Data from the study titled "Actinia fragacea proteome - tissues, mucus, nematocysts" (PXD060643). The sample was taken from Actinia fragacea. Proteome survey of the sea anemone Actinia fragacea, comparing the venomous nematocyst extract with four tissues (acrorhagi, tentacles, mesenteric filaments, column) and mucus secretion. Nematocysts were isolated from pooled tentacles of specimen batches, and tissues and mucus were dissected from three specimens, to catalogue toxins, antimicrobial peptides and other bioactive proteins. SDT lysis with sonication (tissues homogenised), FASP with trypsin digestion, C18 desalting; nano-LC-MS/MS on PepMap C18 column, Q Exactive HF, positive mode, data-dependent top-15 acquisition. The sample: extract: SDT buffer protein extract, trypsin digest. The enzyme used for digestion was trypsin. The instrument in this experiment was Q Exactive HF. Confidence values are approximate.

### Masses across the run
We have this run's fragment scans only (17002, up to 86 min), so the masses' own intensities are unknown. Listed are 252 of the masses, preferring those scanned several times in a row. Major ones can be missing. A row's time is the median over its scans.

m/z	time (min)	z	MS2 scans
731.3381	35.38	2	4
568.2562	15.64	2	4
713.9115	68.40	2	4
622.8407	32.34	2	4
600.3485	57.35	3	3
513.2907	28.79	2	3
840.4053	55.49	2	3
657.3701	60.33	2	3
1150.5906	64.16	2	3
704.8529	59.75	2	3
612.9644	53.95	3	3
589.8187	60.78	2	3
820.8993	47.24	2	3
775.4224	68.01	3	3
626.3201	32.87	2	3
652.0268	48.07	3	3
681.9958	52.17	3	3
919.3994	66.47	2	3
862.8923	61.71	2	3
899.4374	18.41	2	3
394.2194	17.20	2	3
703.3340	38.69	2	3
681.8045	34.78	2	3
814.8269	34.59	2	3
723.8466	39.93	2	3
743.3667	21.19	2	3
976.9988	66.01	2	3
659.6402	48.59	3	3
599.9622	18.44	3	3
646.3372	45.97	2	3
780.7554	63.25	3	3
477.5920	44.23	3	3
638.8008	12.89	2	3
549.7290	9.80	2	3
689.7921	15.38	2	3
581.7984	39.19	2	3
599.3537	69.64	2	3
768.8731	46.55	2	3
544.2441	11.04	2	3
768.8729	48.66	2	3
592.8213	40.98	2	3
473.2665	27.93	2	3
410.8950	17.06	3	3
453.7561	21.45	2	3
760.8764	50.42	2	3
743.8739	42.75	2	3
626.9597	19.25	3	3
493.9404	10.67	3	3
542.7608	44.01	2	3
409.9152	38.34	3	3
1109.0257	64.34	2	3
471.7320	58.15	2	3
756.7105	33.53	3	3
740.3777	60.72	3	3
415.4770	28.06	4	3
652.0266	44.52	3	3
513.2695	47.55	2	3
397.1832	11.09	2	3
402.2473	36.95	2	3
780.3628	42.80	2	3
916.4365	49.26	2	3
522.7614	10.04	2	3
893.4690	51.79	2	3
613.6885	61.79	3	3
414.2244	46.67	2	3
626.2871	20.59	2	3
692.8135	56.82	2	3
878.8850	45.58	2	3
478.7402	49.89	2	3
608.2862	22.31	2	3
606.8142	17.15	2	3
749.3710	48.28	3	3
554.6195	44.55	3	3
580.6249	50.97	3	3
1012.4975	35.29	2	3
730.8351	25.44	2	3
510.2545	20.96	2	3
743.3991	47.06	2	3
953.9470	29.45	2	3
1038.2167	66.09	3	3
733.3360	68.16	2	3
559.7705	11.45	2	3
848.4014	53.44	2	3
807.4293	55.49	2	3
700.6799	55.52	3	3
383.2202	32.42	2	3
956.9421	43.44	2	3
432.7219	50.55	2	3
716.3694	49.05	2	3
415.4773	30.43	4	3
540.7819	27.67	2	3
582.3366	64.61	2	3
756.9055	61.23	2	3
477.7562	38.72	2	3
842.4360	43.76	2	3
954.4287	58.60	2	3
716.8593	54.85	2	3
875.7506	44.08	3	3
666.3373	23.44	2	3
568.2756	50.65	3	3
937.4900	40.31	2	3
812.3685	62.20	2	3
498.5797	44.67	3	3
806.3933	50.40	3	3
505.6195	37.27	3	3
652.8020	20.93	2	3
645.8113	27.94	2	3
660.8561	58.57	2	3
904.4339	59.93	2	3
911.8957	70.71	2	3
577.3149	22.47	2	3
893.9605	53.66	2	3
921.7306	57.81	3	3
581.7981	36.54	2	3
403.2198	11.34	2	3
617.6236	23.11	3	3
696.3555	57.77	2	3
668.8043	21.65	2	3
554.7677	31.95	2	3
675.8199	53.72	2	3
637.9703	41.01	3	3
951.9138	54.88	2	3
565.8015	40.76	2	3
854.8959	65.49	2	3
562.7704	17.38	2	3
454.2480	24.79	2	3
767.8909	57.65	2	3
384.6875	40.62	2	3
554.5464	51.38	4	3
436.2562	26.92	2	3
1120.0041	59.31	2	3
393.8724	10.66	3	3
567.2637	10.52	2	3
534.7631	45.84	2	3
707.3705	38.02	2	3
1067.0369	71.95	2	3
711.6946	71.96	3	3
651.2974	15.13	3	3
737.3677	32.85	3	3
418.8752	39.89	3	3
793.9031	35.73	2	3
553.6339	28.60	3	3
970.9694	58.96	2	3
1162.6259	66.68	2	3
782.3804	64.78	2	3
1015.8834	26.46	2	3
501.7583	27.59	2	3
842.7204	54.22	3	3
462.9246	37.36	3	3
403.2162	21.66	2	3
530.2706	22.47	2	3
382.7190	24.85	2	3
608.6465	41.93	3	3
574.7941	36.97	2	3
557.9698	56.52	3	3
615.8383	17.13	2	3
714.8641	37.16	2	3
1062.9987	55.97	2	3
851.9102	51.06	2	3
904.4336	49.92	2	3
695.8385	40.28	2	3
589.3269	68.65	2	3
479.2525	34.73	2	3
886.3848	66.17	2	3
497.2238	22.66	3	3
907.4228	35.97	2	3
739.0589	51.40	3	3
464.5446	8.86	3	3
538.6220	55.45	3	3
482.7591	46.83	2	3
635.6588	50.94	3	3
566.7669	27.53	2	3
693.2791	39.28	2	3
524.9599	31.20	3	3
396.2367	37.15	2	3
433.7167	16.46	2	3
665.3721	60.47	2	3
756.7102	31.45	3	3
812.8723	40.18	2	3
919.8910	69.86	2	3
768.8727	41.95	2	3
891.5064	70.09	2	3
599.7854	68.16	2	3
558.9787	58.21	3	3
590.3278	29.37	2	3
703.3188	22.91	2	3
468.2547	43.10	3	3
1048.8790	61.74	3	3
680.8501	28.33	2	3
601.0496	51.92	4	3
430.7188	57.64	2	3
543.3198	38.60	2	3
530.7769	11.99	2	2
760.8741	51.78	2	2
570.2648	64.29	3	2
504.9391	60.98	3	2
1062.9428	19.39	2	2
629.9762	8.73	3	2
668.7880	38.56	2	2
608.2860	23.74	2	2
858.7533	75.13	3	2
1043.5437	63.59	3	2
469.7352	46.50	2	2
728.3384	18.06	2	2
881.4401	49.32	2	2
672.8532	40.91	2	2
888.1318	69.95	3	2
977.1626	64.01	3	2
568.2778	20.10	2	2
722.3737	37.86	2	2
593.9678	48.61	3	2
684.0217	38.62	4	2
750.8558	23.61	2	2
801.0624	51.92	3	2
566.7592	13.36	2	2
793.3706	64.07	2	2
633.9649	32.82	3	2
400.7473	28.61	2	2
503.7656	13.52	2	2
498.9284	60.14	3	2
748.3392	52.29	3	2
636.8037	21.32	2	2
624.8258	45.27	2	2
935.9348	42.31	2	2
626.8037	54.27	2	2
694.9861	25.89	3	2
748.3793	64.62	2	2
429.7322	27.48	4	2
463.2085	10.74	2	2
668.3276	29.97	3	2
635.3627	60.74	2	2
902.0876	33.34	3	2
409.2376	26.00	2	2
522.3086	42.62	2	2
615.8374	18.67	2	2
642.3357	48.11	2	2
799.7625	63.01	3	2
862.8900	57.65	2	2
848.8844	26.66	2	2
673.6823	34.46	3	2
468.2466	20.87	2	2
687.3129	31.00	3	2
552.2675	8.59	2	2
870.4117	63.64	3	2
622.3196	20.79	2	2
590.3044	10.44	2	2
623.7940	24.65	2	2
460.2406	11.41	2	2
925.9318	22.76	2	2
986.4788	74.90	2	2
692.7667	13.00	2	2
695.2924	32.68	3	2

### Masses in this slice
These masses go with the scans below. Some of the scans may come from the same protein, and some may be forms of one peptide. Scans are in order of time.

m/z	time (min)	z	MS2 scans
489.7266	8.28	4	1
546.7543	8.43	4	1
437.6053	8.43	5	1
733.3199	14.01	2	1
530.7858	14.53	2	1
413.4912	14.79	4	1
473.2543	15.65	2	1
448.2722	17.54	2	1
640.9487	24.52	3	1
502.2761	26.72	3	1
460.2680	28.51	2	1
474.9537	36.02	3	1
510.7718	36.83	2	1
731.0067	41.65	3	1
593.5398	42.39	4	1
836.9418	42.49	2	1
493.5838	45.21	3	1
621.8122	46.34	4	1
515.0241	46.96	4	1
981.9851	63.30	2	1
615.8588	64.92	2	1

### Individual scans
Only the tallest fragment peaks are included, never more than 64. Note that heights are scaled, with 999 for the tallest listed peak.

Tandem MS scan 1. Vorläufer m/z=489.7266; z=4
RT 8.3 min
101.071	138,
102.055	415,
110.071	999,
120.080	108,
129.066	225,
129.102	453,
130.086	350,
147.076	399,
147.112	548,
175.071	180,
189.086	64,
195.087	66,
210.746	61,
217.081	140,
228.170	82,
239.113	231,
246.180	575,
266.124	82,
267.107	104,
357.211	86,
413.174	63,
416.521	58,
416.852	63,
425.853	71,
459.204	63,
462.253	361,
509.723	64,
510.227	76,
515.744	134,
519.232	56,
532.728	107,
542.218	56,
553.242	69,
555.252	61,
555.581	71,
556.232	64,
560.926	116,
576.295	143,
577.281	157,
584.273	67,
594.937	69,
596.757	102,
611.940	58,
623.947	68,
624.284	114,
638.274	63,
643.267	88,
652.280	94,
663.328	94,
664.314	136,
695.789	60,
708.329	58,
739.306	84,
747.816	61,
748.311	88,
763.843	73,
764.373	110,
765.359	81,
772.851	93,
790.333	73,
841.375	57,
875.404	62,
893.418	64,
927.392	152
Identified fragments: 147.112 -> y(1); 246.180 -> y(2); 462.253 -> y(4); 576.295 -> y(5); 663.328 -> y(6); 764.373 -> y(7); 560.926 -> y(14)+++; 175.071 -> b(2); 413.174 -> b(4); 542.218 -> b(5); 643.267 -> b(6); 790.333 -> b(7); 927.392 -> b(8); 532.728 -> b(9)++; 596.757 -> b(10)++; 747.816 -> b(13)++; 129.102 -> y(1)-H2O; 130.086 -> y(1)-NH3; 228.170 -> y(2)-H2O; 357.211 -> y(3)-H2O; 875.404 -> y(8)-NH3; 763.843 -> y(13)-NH3++; 638.274 -> b(11)-H2O++; 739.306 -> b(13)-NH3++; 147.076 -> a(2); 189.086 -> internal ST; 217.081 -> internal SE; 239.113 -> internal TH; 266.124 -> internal HQ; 267.107 -> internal HE; 101.071 -> imm. Q; 102.055 -> imm. E; 110.071 -> imm. H; 120.080 -> imm. F
Assignment: SSTHETFHHQTSNSEVK
Certainty: 99%
From: Lethal(2) giant larvae protein homolog 1-like isoform X1 (LOC116296285, A0A6P8I5D4, Actinia tenebrosa)

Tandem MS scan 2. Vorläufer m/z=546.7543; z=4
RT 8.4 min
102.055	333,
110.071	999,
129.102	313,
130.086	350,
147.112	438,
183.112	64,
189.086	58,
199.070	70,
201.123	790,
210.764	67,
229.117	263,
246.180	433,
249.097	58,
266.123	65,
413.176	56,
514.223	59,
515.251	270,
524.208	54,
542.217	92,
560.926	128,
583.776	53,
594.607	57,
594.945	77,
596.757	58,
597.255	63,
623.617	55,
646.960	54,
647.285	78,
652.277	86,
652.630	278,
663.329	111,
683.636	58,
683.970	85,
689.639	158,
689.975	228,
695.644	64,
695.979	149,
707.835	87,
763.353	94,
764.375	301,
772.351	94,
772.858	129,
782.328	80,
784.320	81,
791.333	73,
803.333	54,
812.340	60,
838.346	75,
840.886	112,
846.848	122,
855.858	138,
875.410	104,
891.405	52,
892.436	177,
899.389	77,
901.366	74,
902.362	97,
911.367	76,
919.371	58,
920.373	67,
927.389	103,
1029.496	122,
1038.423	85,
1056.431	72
Relative to scan 1, this peptide measures about 228.11 Da heavier. Recurring here: that scan's y(1), y(2), y(6), y(7) and y(14)+++.
Identified fragments: 147.112 -> y(1); 246.180 -> y(2); 663.329 -> y(6); 764.375 -> y(7); 892.436 -> y(8); 1029.496 -> y(9); 515.251 -> y(9)++; 583.776 -> y(10)++; 707.835 -> y(12)++; 772.351 -> y(13)++; 840.886 -> y(14)++; 560.926 -> y(14)+++; 891.405 -> y(15)++; 594.607 -> y(15)+++; 623.617 -> y(16)+++; 652.630 -> y(17)+++; 695.644 -> y(18)+++; 229.117 -> b(2); 129.102 -> y(1)-H2O; 130.086 -> y(1)-NH3; 875.410 -> y(8)-NH3; 763.353 -> y(13)-H2O++; 201.123 -> a(2); 189.086 -> internal ST; 266.123 -> internal HQ; 413.176 -> internal SSTH; 102.055 -> imm. E; 110.071 -> imm. H; 594.945 -> y(15)+++ iso1; 695.979 -> y(18)+++ iso1; 772.858 -> y(13)++ iso1
Assignment: VESSTHETFHHQTSNSEVK
Certainty: 99%
From: Lethal(2) giant larvae protein homolog 1-like isoform X1 (LOC116296285, A0A6P8I5D4, Actinia tenebrosa)

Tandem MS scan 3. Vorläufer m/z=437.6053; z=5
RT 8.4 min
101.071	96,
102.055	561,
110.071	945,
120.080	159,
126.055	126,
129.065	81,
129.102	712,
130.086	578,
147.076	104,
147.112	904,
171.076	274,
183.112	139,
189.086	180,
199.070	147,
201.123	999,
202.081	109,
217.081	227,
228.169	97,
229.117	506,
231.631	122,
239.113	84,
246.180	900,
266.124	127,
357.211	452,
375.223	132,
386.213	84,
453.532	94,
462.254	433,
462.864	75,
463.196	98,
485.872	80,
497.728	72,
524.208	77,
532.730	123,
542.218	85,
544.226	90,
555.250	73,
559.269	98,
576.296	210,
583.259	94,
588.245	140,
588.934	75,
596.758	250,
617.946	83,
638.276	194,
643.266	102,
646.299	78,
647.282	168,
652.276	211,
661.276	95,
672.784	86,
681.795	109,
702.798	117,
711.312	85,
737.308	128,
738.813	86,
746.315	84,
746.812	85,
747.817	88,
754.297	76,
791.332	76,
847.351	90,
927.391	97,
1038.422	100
Same neutral mass as scan 2, at another charge and at about the same time. Shared peaks include scan 2's b(2), y(1) and y(2).
Identified fragments: 147.112 -> y(1); 246.180 -> y(2); 375.223 -> y(3); 462.254 -> y(4); 231.631 -> y(4)++; 576.296 -> y(5); 229.117 -> b(2); 129.102 -> y(1)-H2O; 130.086 -> y(1)-NH3; 228.169 -> y(2)-H2O; 357.211 -> y(3)-H2O; 559.269 -> y(5)-NH3; 646.299 -> y(6)-NH3; 201.123 -> a(2); 171.076 -> internal ST-H2O; 189.086 -> internal ST; 199.070 -> internal ES-H2O; 202.081 -> internal SN; 217.081 -> internal ES; 239.113 -> internal TH; 266.124 -> internal HQ; 101.071 -> imm. Q; 102.055 -> imm. E; 110.071 -> imm. H; 120.080 -> imm. F
Assignment: VESSTHETFHHQTSNSEVK
Certainty: 90%
From: Lethal(2) giant larvae protein homolog 1-like isoform X1 (LOC116296285, A0A6P8I5D4, Actinia tenebrosa)

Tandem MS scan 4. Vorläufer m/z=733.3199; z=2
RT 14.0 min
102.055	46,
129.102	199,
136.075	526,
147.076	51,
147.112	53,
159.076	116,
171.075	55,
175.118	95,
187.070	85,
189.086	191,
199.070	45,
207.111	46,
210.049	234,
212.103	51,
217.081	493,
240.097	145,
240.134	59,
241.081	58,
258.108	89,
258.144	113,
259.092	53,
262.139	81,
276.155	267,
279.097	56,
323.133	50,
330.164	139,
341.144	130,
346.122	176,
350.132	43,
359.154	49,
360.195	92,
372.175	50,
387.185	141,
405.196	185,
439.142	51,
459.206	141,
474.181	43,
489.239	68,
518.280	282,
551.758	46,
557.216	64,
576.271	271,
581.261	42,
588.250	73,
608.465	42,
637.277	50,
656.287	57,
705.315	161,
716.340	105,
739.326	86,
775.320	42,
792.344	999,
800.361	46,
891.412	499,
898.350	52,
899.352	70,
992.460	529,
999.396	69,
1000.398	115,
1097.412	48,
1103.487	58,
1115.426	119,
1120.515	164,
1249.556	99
Identified fragments: 175.118 -> y(1); 360.195 -> y(3); 489.239 -> y(4); 576.271 -> y(5); 705.315 -> y(6); 792.344 -> y(7); 891.412 -> y(8); 992.460 -> y(9); 1120.515 -> y(10); 1249.556 -> y(11); 217.081 -> b(2); 346.122 -> b(3); 474.181 -> b(4); 775.320 -> y(7)-NH3; 1103.487 -> y(10)-NH3; 551.758 -> y(10)-H2O++; 199.070 -> b(2)-H2O; 557.216 -> b(5)-H2O; 656.287 -> b(6)-H2O; 189.086 -> a(2); 240.097 -> internal EQ-H2O; 241.081 -> internal EE-H2O; 258.108 -> internal EQ; 259.092 -> internal EE; 341.144 -> internal EQT-H2O; 359.154 -> internal EQT; 102.055 -> imm. E
Assignment: SEEQTVSESENAR
Certainty: 90%
From: Lethal(2) giant larvae protein homolog 1-like isoform X1 (LOC116296285, A0A6P8I5D4, Actinia tenebrosa)

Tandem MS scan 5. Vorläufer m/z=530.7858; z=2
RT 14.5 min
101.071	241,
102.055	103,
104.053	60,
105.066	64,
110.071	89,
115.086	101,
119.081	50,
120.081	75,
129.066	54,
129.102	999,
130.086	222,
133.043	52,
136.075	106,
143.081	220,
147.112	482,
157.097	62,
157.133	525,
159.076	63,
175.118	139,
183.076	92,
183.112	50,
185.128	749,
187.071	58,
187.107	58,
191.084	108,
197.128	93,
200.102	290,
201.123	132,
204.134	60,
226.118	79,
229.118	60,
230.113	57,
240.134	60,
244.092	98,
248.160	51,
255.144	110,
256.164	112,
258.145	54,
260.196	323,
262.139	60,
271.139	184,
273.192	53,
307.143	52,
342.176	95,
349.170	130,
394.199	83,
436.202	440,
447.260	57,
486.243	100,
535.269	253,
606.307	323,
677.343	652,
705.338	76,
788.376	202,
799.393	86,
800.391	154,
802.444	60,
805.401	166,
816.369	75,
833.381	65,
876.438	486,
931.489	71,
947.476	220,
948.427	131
Identified fragments: 147.112 -> y(1); 262.139 -> y(2); 349.170 -> y(3); 436.202 -> y(4); 535.269 -> y(5); 606.307 -> y(6); 677.343 -> y(7); 805.401 -> y(8); 876.438 -> y(9); 947.476 -> y(10); 185.128 -> b(2); 256.164 -> b(3); 129.102 -> y(1)-H2O; 130.086 -> y(1)-NH3; 788.376 -> y(8)-NH3; 394.199 -> y(8)-H2O++; 157.133 -> a(2); 115.086 -> internal AA-CO; 143.081 -> internal AA; 187.107 -> internal VS; 200.102 -> internal AQ; 240.134 -> internal AVS-H2O; 258.145 -> internal AVS; 271.139 -> internal AAQ; 342.176 -> internal AAQA; 101.071 -> imm. Q
Assignment: LAAQAAVSSDK
Certainty: 99%
From: Cytoplasmic dynein 1 intermediate chain 2-like (LOC116300080, A0A6P8IDY1, Actinia tenebrosa)

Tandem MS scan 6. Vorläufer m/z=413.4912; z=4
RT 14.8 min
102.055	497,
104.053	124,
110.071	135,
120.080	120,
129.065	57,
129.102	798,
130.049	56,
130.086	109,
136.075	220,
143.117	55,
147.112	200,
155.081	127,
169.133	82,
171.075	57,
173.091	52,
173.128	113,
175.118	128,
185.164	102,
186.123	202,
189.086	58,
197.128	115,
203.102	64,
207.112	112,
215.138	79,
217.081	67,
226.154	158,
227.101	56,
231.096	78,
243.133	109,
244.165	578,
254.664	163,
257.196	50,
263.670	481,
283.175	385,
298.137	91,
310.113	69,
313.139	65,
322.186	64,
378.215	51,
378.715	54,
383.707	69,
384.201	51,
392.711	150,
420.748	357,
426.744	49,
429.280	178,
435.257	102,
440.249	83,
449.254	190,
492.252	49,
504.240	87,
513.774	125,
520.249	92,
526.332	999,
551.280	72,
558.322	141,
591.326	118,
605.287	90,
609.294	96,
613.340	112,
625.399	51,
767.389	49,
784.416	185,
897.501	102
Identified fragments: nothing assigned
Assignment: unassigned

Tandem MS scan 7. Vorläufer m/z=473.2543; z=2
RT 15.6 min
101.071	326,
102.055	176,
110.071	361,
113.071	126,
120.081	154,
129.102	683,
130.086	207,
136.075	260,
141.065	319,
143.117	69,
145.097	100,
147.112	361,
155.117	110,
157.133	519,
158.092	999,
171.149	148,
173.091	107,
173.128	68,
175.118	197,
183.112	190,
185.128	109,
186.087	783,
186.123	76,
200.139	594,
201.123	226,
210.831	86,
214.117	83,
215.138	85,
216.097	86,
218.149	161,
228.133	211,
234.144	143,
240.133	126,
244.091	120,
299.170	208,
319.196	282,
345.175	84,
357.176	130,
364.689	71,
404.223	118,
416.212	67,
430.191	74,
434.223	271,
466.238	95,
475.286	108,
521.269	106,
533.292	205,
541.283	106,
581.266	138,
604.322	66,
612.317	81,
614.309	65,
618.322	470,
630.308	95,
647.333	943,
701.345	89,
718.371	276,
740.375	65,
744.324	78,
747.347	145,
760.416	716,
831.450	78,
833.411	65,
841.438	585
Identified fragments: 147.112 -> y(1); 218.149 -> y(2); 319.196 -> y(3); 434.223 -> y(4); 533.292 -> y(5); 647.333 -> y(6); 760.416 -> y(7); 831.450 -> y(8); 186.087 -> b(2); 299.170 -> b(3); 129.102 -> y(1)-H2O; 130.086 -> y(1)-NH3; 200.139 -> y(2)-H2O; 201.123 -> y(2)-NH3; 416.212 -> y(4)-H2O; 630.308 -> y(6)-NH3; 158.092 -> a(2); 430.191 -> internal NVDT
Assignment: NAINVDTAK
Certainty: 99%
From: Uncharacterized protein LOC116295133 (LOC116295133, A0A6P8I1G1, Actinia tenebrosa)

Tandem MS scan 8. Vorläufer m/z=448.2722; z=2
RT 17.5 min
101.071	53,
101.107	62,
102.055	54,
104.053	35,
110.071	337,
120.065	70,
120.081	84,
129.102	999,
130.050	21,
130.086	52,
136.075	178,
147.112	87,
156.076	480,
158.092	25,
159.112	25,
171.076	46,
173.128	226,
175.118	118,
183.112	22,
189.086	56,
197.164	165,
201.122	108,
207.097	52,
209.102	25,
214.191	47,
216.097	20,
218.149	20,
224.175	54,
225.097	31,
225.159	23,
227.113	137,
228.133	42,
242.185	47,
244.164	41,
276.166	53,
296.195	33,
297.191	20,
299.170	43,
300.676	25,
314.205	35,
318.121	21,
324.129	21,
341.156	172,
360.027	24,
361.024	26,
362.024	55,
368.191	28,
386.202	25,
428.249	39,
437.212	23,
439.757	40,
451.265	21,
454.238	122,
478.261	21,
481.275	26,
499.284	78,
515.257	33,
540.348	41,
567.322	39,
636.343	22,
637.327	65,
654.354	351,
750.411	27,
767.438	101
Identified fragments: 156.076 -> y(1); 227.113 -> y(2); 341.156 -> y(3); 454.238 -> y(4); 567.322 -> y(5); 654.354 -> y(6); 767.438 -> y(7); 242.185 -> b(2); 209.102 -> y(2)-H2O; 324.129 -> y(3)-NH3; 437.212 -> y(4)-NH3; 636.343 -> y(6)-H2O; 637.327 -> y(6)-NH3; 750.411 -> y(7)-NH3; 224.175 -> b(2)-H2O; 225.159 -> b(2)-NH3; 101.107 -> a(1); 214.191 -> a(2); 439.757 -> precursor-NH3++; 296.195 -> internal ISI-H2O; 299.170 -> internal INA; 314.205 -> internal ISI; 428.249 -> internal SIIN; 110.071 -> imm. H
Assignment: KISIINAH
Certainty: 99%
From: Lethal(2) giant larvae protein homolog 1-like isoform X1 (LOC116296285, A0A6P8I5D4, Actinia tenebrosa)

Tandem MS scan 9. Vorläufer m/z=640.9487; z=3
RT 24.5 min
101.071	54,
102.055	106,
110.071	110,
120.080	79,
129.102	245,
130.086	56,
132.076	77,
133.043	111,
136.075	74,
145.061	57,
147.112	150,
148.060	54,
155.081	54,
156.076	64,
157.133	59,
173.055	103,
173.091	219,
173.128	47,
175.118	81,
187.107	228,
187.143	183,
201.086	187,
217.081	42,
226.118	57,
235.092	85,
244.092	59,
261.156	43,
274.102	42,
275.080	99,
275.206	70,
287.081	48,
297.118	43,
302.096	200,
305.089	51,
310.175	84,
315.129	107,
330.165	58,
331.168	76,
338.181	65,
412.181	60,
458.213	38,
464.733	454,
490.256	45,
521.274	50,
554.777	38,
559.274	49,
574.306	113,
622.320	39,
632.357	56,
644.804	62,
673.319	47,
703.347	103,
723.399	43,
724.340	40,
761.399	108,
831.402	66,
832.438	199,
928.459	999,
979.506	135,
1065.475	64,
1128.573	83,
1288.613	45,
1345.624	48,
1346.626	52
Identified fragments: 175.118 -> y(1); 338.181 -> y(2); 574.306 -> y(4); 703.347 -> y(5); 831.402 -> y(6); 928.459 -> y(7); 464.733 -> y(7)++; 521.274 -> y(8)++; 1128.573 -> y(9); 1288.613 -> y(10); 644.804 -> y(10)++; 1345.624 -> y(11); 673.319 -> y(11)++; 201.086 -> b(2); 315.129 -> b(3); 297.118 -> b(3)-H2O; 173.091 -> a(2); 226.118 -> internal PQ; 244.092 -> internal EN; 275.080 -> internal NC(cam); 287.081 -> internal GC(cam)S-H2O; 305.089 -> internal GC(cam)S; 101.071 -> imm. Q; 102.055 -> imm. E; 110.071 -> imm. H; 133.043 -> imm. C(cam); 136.075 -> imm. Y; 1346.626 -> y(11) iso1
Assignment: AENC(cam)TGC(cam)SIPQEHVYR
Certainty: 99%
From: Medium-chain acyl-CoA ligase ACSF2, mitochondrial-like isoform X1 (LOC116289396, A0A6P8HHW4, Actinia tenebrosa)

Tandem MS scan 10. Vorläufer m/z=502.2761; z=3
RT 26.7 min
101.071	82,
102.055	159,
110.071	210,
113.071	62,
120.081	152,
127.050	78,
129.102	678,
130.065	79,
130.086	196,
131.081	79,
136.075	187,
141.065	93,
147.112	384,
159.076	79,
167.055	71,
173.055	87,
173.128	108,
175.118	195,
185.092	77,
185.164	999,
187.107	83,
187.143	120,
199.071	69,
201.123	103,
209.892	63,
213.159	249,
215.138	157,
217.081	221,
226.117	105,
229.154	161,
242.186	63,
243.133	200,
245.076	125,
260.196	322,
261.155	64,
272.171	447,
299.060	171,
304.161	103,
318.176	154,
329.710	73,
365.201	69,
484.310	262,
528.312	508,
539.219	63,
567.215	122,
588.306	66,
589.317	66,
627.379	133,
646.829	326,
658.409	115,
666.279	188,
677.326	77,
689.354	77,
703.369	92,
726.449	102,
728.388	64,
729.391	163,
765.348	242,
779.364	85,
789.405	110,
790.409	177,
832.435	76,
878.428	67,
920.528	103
Identified fragments: 147.112 -> y(1); 261.155 -> y(2); 131.081 -> y(2)++; 318.176 -> y(3); 528.312 -> y(5); 627.379 -> y(6); 726.449 -> y(7); 920.528 -> y(9); 589.317 -> y(11)++; 646.829 -> y(12)++; 703.369 -> y(13)++; 213.159 -> b(2); 779.364 -> b(7); 878.428 -> b(8); 129.102 -> y(1)-H2O; 130.086 -> y(1)-NH3; 185.164 -> a(2); 101.071 -> imm. Q; 102.055 -> imm. E; 110.071 -> imm. H
Assignment: VIDEQGHVVPLGNK
Certainty: 99%
From: Medium-chain acyl-CoA ligase ACSF2, mitochondrial-like isoform X1 (LOC116289396, A0A6P8HHW4, Actinia tenebrosa)

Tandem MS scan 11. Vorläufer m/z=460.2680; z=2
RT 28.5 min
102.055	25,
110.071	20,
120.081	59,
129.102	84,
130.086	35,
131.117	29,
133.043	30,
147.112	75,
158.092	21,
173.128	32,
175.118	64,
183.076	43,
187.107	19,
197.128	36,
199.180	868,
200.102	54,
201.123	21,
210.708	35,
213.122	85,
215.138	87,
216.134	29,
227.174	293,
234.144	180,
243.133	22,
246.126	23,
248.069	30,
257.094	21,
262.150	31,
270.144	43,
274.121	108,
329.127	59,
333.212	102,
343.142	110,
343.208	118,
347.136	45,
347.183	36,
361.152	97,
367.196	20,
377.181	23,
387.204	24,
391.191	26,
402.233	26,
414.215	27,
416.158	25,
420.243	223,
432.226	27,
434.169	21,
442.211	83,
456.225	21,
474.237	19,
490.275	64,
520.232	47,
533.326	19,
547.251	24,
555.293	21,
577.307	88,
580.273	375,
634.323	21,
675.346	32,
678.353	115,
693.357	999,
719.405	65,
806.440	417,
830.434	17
Identified fragments: 147.112 -> y(1); 234.144 -> y(2); 333.212 -> y(3); 420.243 -> y(4); 580.273 -> y(5); 693.357 -> y(6); 347.183 -> y(6)++; 806.440 -> y(7); 227.174 -> b(2); 129.102 -> y(1)-H2O; 130.086 -> y(1)-NH3; 216.134 -> y(2)-H2O; 402.233 -> y(4)-H2O; 675.346 -> y(6)-H2O; 199.180 -> a(2); 187.107 -> internal SV; 246.126 -> internal LC(cam)-CO; 248.069 -> internal C(cam)S; 274.121 -> internal LC(cam); 329.127 -> internal C(cam)SV-H2O; 343.142 -> internal LC(cam)S-H2O; 347.136 -> internal C(cam)SV; 361.152 -> internal LC(cam)S; 387.204 -> internal LLC(cam); 434.169 -> internal C(cam)SVS; 474.237 -> internal LLC(cam)S; 133.043 -> imm. C(cam)
Assignment: ILLC(cam)SVSK
Certainty: 99%
From: Lethal(2) giant larvae protein homolog 1-like isoform X1 (LOC116296285, A0A6P8I5D4, Actinia tenebrosa)

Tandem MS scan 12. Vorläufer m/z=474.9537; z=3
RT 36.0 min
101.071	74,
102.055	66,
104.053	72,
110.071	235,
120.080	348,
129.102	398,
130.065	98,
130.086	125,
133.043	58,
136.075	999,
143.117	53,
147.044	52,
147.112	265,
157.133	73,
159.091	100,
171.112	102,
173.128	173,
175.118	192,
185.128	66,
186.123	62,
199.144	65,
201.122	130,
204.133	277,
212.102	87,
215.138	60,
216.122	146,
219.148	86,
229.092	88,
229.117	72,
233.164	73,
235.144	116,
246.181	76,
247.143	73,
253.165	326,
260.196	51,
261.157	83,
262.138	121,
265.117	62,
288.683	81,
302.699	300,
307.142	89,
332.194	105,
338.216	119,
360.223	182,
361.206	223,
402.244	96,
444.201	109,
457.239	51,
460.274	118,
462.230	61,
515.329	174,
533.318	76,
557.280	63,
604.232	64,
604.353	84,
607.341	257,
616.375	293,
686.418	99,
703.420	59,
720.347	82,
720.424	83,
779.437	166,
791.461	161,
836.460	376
Identified fragments: 147.112 -> y(1); 262.138 -> y(2); 361.206 -> y(3); 460.274 -> y(4); 607.341 -> y(5); 720.424 -> y(6); 791.461 -> y(7); 533.318 -> b(5); 703.420 -> b(7); 129.102 -> y(1)-H2O; 130.086 -> y(1)-NH3; 332.194 -> internal AIF; 360.223 -> internal IFV; 110.071 -> imm. H; 120.080 -> imm. F
Assignment: HKAPVVAIFVVDK
Certainty: 99%
From: Lethal(2) giant larvae protein homolog 1-like isoform X1 (LOC116296285, A0A6P8I5D4, Actinia tenebrosa)

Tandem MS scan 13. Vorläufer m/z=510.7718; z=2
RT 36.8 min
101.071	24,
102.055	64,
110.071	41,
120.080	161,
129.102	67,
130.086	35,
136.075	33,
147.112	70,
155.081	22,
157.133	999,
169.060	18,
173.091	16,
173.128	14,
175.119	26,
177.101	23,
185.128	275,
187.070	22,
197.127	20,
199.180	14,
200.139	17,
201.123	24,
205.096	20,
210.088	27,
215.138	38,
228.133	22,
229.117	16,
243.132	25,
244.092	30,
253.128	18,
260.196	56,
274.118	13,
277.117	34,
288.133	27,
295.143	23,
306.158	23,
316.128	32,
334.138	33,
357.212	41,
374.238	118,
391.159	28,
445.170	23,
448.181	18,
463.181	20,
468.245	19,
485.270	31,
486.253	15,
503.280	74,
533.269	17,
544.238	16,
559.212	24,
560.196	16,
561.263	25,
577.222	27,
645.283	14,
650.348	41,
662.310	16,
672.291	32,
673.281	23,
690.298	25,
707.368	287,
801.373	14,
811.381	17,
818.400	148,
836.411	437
Identified fragments: 147.112 -> y(1); 260.196 -> y(2); 374.238 -> y(3); 503.280 -> y(4); 650.348 -> y(5); 707.368 -> y(6); 836.411 -> y(7); 185.128 -> b(2); 129.102 -> y(1)-H2O; 130.086 -> y(1)-NH3; 357.212 -> y(3)-NH3; 485.270 -> y(4)-H2O; 486.253 -> y(4)-NH3; 818.400 -> y(7)-H2O; 157.133 -> a(2); 169.060 -> internal EG-H2O; 177.101 -> internal GF-CO; 187.070 -> internal EG; 200.139 -> internal NL-CO; 205.096 -> internal GF; 215.138 -> internal IE-CO; 228.133 -> internal NL; 243.132 -> internal IE; 244.092 -> internal EN; 277.117 -> internal FE; 316.128 -> internal EGF-H2O; 334.138 -> internal EGF; 391.159 -> internal FEN; 448.181 -> internal GFEN; 463.181 -> internal EGFE; 102.055 -> imm. E; 120.080 -> imm. F
Assignment: AIEGFENLK
Certainty: 99%
From: Lethal(2) giant larvae protein homolog 1-like isoform X1 (LOC116296285, A0A6P8I5D4, Actinia tenebrosa)

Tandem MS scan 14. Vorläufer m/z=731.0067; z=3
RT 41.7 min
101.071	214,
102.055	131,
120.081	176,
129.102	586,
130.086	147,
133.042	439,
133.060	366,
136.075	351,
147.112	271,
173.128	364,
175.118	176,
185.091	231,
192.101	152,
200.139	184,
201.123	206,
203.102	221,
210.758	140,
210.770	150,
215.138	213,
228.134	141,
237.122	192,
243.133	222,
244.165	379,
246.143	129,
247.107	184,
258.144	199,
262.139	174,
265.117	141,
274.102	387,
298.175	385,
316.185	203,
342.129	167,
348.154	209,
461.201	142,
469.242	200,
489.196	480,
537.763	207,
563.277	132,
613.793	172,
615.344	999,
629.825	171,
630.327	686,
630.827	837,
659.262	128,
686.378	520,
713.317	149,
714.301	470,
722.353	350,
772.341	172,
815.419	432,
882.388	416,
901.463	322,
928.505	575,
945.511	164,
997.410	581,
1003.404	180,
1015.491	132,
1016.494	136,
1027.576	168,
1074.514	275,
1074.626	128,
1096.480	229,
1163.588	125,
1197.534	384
Identified fragments: 147.112 -> y(1); 615.344 -> y(6); 686.378 -> y(7); 815.419 -> y(8); 928.505 -> y(9); 1027.576 -> y(10); 629.825 -> y(12)++; 659.262 -> b(6); 772.341 -> b(7); 1003.404 -> b(9); 129.102 -> y(1)-H2O; 130.086 -> y(1)-NH3; 469.242 -> internal PGSNL; 102.055 -> imm. E; 133.042 -> imm. C(cam); 630.327 -> y(12)++ iso1; 630.827 -> y(12)++ iso2
Assignment: NDGKEDIC(cam)AC(cam)VIEAPGSNLK as its M+1 isotope
Certainty: 90%
From: Medium-chain acyl-CoA ligase ACSF2, mitochondrial-like isoform X1 (LOC116289396, A0A6P8HHW4, Actinia tenebrosa)

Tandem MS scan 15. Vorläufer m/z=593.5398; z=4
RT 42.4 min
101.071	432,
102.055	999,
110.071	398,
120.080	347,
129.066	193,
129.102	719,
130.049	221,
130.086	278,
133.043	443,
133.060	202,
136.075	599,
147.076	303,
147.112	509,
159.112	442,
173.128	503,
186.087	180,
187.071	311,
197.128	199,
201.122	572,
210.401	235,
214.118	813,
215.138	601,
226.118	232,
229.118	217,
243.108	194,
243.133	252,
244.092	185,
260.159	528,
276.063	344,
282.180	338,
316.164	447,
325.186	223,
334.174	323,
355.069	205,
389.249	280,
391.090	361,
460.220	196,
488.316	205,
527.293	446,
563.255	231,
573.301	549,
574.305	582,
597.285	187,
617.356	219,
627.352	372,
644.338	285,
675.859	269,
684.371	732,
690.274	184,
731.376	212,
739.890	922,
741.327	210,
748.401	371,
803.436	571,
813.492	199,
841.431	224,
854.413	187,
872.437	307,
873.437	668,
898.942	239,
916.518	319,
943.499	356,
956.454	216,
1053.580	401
Identified fragments: 147.112 -> y(1); 389.249 -> y(3); 488.316 -> y(4); 617.356 -> y(5); 803.436 -> y(6); 916.518 -> y(7); 1053.580 -> y(8); 527.293 -> y(8)++; 627.352 -> y(10)++; 684.371 -> y(11)++; 748.401 -> y(12)++; 841.431 -> y(14)++; 898.942 -> y(15)++; 956.454 -> y(16)++; 201.122 -> b(2); 460.220 -> b(4); 690.274 -> b(6); 129.102 -> y(1)-H2O; 130.086 -> y(1)-NH3; 675.859 -> y(11)-NH3++; 739.890 -> y(12)-NH3++; 282.180 -> b(3)-H2O; 173.128 -> a(2); 391.090 -> internal C(cam)DD; 101.071 -> imm. Q; 102.055 -> imm. E; 110.071 -> imm. H; 133.043 -> imm. C(cam)
Assignment: ISVC(cam)DDGEQNSIHLWEVNKK
Certainty: 99%
From: Lethal(2) giant larvae protein homolog 1-like isoform X1 (LOC116296285, A0A6P8I5D4, Actinia tenebrosa)

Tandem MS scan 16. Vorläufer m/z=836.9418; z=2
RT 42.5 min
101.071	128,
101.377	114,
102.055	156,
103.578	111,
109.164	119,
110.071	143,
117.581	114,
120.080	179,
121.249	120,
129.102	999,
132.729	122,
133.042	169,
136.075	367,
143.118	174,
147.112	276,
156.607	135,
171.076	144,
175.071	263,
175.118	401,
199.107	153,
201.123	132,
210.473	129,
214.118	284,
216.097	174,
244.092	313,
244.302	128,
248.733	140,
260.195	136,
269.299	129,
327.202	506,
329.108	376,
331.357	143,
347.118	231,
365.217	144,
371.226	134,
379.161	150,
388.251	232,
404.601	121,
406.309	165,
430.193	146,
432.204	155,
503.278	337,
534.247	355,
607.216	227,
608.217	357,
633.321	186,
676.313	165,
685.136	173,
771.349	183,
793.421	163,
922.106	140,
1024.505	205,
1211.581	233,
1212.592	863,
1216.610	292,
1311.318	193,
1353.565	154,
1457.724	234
Identified fragments: nothing assigned
Assignment: no reliable match

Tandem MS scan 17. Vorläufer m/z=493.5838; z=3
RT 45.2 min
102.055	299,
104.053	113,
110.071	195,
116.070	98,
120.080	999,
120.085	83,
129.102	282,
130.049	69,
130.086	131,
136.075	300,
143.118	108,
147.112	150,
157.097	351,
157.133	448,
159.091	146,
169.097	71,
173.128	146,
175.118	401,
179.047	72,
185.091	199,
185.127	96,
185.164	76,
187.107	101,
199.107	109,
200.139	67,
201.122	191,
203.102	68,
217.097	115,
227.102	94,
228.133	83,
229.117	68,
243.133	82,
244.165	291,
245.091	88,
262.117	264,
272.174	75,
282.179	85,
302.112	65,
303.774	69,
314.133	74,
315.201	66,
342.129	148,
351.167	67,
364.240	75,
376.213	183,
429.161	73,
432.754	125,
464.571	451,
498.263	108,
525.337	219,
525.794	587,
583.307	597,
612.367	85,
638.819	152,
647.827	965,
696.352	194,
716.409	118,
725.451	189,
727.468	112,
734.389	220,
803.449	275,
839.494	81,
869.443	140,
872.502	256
Identified fragments: 175.118 -> y(1); 498.263 -> y(4); 376.213 -> y(6)++; 432.754 -> y(7)++; 525.794 -> y(8)++; 583.307 -> y(9)++; 647.827 -> y(10)++; 696.352 -> y(11)++; 464.571 -> y(11)+++; 185.091 -> b(2); 314.133 -> b(3); 429.161 -> b(4); 734.389 -> y(6)-NH3; 638.819 -> y(10)-H2O++; 157.097 -> a(2); 342.129 -> internal PED; 102.055 -> imm. E; 159.091 -> imm. W
Assignment: SPEDWIPRPPER
Certainty: 99%
From: Lissencephaly-1 homolog (LOC116289357, A0A6P8HHR9, Actinia tenebrosa)

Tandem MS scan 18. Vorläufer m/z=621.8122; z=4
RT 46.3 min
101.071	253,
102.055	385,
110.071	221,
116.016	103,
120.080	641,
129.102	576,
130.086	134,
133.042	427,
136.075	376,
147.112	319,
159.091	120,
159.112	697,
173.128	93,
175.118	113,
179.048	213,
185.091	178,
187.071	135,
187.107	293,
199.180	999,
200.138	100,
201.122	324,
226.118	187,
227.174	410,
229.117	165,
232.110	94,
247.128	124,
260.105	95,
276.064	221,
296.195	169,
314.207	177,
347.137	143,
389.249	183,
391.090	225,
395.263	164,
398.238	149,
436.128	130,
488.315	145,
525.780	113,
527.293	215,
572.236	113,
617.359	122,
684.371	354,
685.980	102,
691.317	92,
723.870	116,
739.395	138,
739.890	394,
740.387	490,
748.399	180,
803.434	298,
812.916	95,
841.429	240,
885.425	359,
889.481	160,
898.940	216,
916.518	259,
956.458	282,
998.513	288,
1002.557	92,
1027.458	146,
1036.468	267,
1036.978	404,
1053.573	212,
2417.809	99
Relative to scan 15, this peptide measures about 113.09 Da heavier. Shared peaks include scan 15's y(7), y(8), y(8)++, y(11)++, y(12)++, y(14)++, y(15)++ and y(16)++. Shifted by that mass: that scan's b(2) to 314.207 (b(3) here).
Identified fragments: 147.112 -> y(1); 389.249 -> y(3); 488.315 -> y(4); 617.359 -> y(5); 803.434 -> y(6); 916.518 -> y(7); 1053.573 -> y(8); 527.293 -> y(8)++; 684.371 -> y(11)++; 748.399 -> y(12)++; 812.916 -> y(13)++; 841.429 -> y(14)++; 898.940 -> y(15)++; 956.458 -> y(16)++; 1036.468 -> y(17)++; 691.317 -> y(17)+++; 227.174 -> b(2); 314.207 -> b(3); 129.102 -> y(1)-H2O; 130.086 -> y(1)-NH3; 739.395 -> y(12)-H2O++; 739.890 -> y(12)-NH3++; 1027.458 -> y(17)-H2O++; 296.195 -> b(3)-H2O; 395.263 -> b(4)-H2O; 199.180 -> a(2); 159.112 -> internal SV-CO; 173.128 -> internal IS-CO; 187.071 -> internal GE; 187.107 -> internal SV; 201.122 -> internal IS; 229.117 -> internal EV; 232.110 -> internal VC(cam)-CO; 260.105 -> internal VC(cam); 276.064 -> internal C(cam)D; 347.137 -> internal SVC(cam); 391.090 -> internal C(cam)DD; 101.071 -> imm. Q; 102.055 -> imm. E; 110.071 -> imm. H; 133.042 -> imm. C(cam); 159.091 -> imm. W; 740.387 -> y(12)-NH3++ iso1; 1036.978 -> y(17)++ iso1
Assignment: IISVC(cam)DDGEQNSIHLWEVNKK
Certainty: 99%
From: Lethal(2) giant larvae protein homolog 1-like isoform X1 (LOC116296285, A0A6P8I5D4, Actinia tenebrosa)

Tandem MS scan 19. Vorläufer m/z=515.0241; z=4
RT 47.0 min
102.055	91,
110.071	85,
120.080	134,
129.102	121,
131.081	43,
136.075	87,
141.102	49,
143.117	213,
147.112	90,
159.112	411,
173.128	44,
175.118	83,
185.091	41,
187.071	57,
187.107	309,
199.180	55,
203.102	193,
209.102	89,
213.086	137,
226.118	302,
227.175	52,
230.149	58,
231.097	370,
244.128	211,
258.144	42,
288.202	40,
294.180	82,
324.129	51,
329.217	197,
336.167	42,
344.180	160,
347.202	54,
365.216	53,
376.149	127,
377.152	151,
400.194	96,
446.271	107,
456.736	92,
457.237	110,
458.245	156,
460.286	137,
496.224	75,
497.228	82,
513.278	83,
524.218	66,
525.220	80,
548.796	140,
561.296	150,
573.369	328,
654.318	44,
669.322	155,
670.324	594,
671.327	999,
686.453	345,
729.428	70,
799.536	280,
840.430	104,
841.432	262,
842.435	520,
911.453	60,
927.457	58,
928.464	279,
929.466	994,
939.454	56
Identified fragments: 175.118 -> y(1); 288.202 -> y(2); 446.271 -> y(4); 561.296 -> y(5); 209.102 -> b(2); 324.129 -> b(3); 400.194 -> b(7)++; 456.736 -> b(8)++; 513.278 -> b(9)++; 548.796 -> b(10)++; 102.055 -> imm. E; 110.071 -> imm. H
Assignment: AHDPQLHLLAIGTEDGTLR
Certainty: 90%
From: Lethal(2) giant larvae protein homolog 1-like isoform X1 (LOC116296285, A0A6P8I5D4, Actinia tenebrosa)

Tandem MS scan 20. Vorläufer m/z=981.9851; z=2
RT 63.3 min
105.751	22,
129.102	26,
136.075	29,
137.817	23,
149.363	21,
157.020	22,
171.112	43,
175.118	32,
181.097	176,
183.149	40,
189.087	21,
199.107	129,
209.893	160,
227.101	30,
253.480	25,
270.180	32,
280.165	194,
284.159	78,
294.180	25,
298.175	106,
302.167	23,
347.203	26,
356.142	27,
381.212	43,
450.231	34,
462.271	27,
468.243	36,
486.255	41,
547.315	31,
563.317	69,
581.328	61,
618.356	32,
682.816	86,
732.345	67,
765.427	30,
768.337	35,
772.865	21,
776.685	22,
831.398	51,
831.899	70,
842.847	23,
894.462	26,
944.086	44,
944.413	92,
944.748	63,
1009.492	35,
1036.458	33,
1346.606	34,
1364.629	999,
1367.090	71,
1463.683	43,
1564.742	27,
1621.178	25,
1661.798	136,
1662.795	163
Identified fragments: 175.118 -> y(1); 347.203 -> y(3); 547.315 -> y(5); 618.356 -> y(6); 765.427 -> y(7); 894.462 -> y(8); 1009.492 -> y(9); 1364.629 -> y(12); 682.816 -> y(12)++; 1463.683 -> y(13); 732.345 -> y(13)++; 1564.742 -> y(14); 1661.798 -> y(15); 831.398 -> y(15)++; 189.087 -> b(2); 302.167 -> b(3); 1346.606 -> y(12)-H2O; 284.159 -> b(3)-H2O; 381.212 -> b(4)-H2O; 581.328 -> b(6)-H2O; 171.112 -> internal PT-CO; 181.097 -> internal PT-H2O; 199.107 -> internal PT; 227.101 -> internal PE; 280.165 -> internal SIP-H2O; 298.175 -> internal SIP; 356.142 -> internal PEE; 831.899 -> y(15)++ iso1; 1662.795 -> y(15) iso1
Assignment: TSIPTVPEEDEFASLATR
Certainty: 99%
From: Protein numb homolog (LOC116288116, A0A6P8HDJ3, Actinia tenebrosa)

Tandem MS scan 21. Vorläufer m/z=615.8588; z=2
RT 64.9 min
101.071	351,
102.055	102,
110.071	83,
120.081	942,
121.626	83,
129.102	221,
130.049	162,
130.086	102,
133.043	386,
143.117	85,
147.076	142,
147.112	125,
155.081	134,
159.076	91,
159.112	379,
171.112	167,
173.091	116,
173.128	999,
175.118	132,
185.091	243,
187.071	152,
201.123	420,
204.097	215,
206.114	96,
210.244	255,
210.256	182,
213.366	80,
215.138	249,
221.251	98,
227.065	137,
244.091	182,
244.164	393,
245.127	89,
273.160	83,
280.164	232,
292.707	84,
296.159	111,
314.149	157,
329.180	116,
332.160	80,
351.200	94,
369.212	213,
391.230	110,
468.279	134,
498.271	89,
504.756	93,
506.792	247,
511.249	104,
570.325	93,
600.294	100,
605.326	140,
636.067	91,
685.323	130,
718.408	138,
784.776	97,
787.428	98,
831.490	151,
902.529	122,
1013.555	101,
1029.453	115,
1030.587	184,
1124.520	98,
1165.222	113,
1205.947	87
Identified fragments: 147.112 -> y(1); 244.164 -> y(2); 391.230 -> y(3); 605.326 -> y(5); 718.408 -> y(6); 831.490 -> y(7); 902.529 -> y(8); 1030.587 -> y(9); 201.123 -> b(2); 329.180 -> b(3); 129.102 -> y(1)-H2O; 130.086 -> y(1)-NH3; 1013.555 -> y(9)-NH3; 506.792 -> y(9)-H2O++; 173.128 -> a(2); 101.071 -> imm. Q; 120.081 -> imm. F
Assignment: TVQALLDVFPK
Certainty: 99%
From: Medium-chain acyl-CoA ligase ACSF2, mitochondrial-like isoform X1 (LOC116289396, A0A6P8HHW4, Actinia tenebrosa)

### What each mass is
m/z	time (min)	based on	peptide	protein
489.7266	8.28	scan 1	SSTHETFHHQTSNSEVK	Lethal(2) giant larvae protein homolog 1-like isoform X1 (A0A6P8I5D4)
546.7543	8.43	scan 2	VESSTHETFHHQTSNSEVK	Lethal(2) giant larvae protein homolog 1-like isoform X1 (A0A6P8I5D4)
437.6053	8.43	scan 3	VESSTHETFHHQTSNSEVK	Lethal(2) giant larvae protein homolog 1-like isoform X1 (A0A6P8I5D4)
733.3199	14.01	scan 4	SEEQTVSESENAR	Lethal(2) giant larvae protein homolog 1-like isoform X1 (A0A6P8I5D4)
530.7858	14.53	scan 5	LAAQAAVSSDK	Cytoplasmic dynein 1 intermediate chain 2-like (A0A6P8IDY1)
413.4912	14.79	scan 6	unassigned	-
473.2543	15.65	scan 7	NAINVDTAK	Uncharacterized protein LOC116295133 (A0A6P8I1G1)
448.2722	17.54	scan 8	KISIINAH	Lethal(2) giant larvae protein homolog 1-like isoform X1 (A0A6P8I5D4)
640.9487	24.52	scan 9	AENC(cam)TGC(cam)SIPQEHVYR	Medium-chain acyl-CoA ligase ACSF2, mitochondrial-like isoform X1 (A0A6P8HHW4)
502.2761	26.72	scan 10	VIDEQGHVVPLGNK	Medium-chain acyl-CoA ligase ACSF2, mitochondrial-like isoform X1 (A0A6P8HHW4)
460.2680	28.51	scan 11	ILLC(cam)SVSK	Lethal(2) giant larvae protein homolog 1-like isoform X1 (A0A6P8I5D4)
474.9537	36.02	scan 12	HKAPVVAIFVVDK	Lethal(2) giant larvae protein homolog 1-like isoform X1 (A0A6P8I5D4)
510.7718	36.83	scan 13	AIEGFENLK	Lethal(2) giant larvae protein homolog 1-like isoform X1 (A0A6P8I5D4)
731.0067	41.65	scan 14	NDGKEDIC(cam)AC(cam)VIEAPGSNLK as its M+1 isotope	Medium-chain acyl-CoA ligase ACSF2, mitochondrial-like isoform X1 (A0A6P8HHW4)
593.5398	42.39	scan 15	ISVC(cam)DDGEQNSIHLWEVNKK	Lethal(2) giant larvae protein homolog 1-like isoform X1 (A0A6P8I5D4)
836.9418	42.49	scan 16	unassigned	-
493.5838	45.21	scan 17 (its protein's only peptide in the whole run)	SPEDWIPRPPER	Lissencephaly-1 homolog (A0A6P8HHR9) (rests on one peptide)
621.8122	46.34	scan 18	IISVC(cam)DDGEQNSIHLWEVNKK	Lethal(2) giant larvae protein homolog 1-like isoform X1 (A0A6P8I5D4)
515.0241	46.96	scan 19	AHDPQLHLLAIGTEDGTLR	Lethal(2) giant larvae protein homolog 1-like isoform X1 (A0A6P8I5D4)
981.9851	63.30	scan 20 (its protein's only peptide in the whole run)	TSIPTVPEEDEFASLATR	Protein numb homolog (A0A6P8HDJ3) (rests on one peptide)
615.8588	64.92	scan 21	TVQALLDVFPK	Medium-chain acyl-CoA ligase ACSF2, mitochondrial-like isoform X1 (A0A6P8HHW4)

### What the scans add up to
- Scans 1, 2, 3, 4, 8, 11, 12, 13, 15, 18 and 19: 10 peptides of Lethal(2) giant larvae protein homolog 1-like isoform X1 (LOC116296285, A0A6P8I5D4, Actinia tenebrosa). These scans cover residues 44-62, 93-113, 504-511, 759-771, 830-837, 1055-1073, 1083-1095 and 1128-1136 of its 1192 residues.
- Scans 9, 10, 14 and 21: 4 peptides of Medium-chain acyl-CoA ligase ACSF2, mitochondrial-like isoform X1 (LOC116289396, A0A6P8HHW4, Actinia tenebrosa). These scans cover residues 297-312, 341-351, 395-408 and 496-515 of its 572 residues.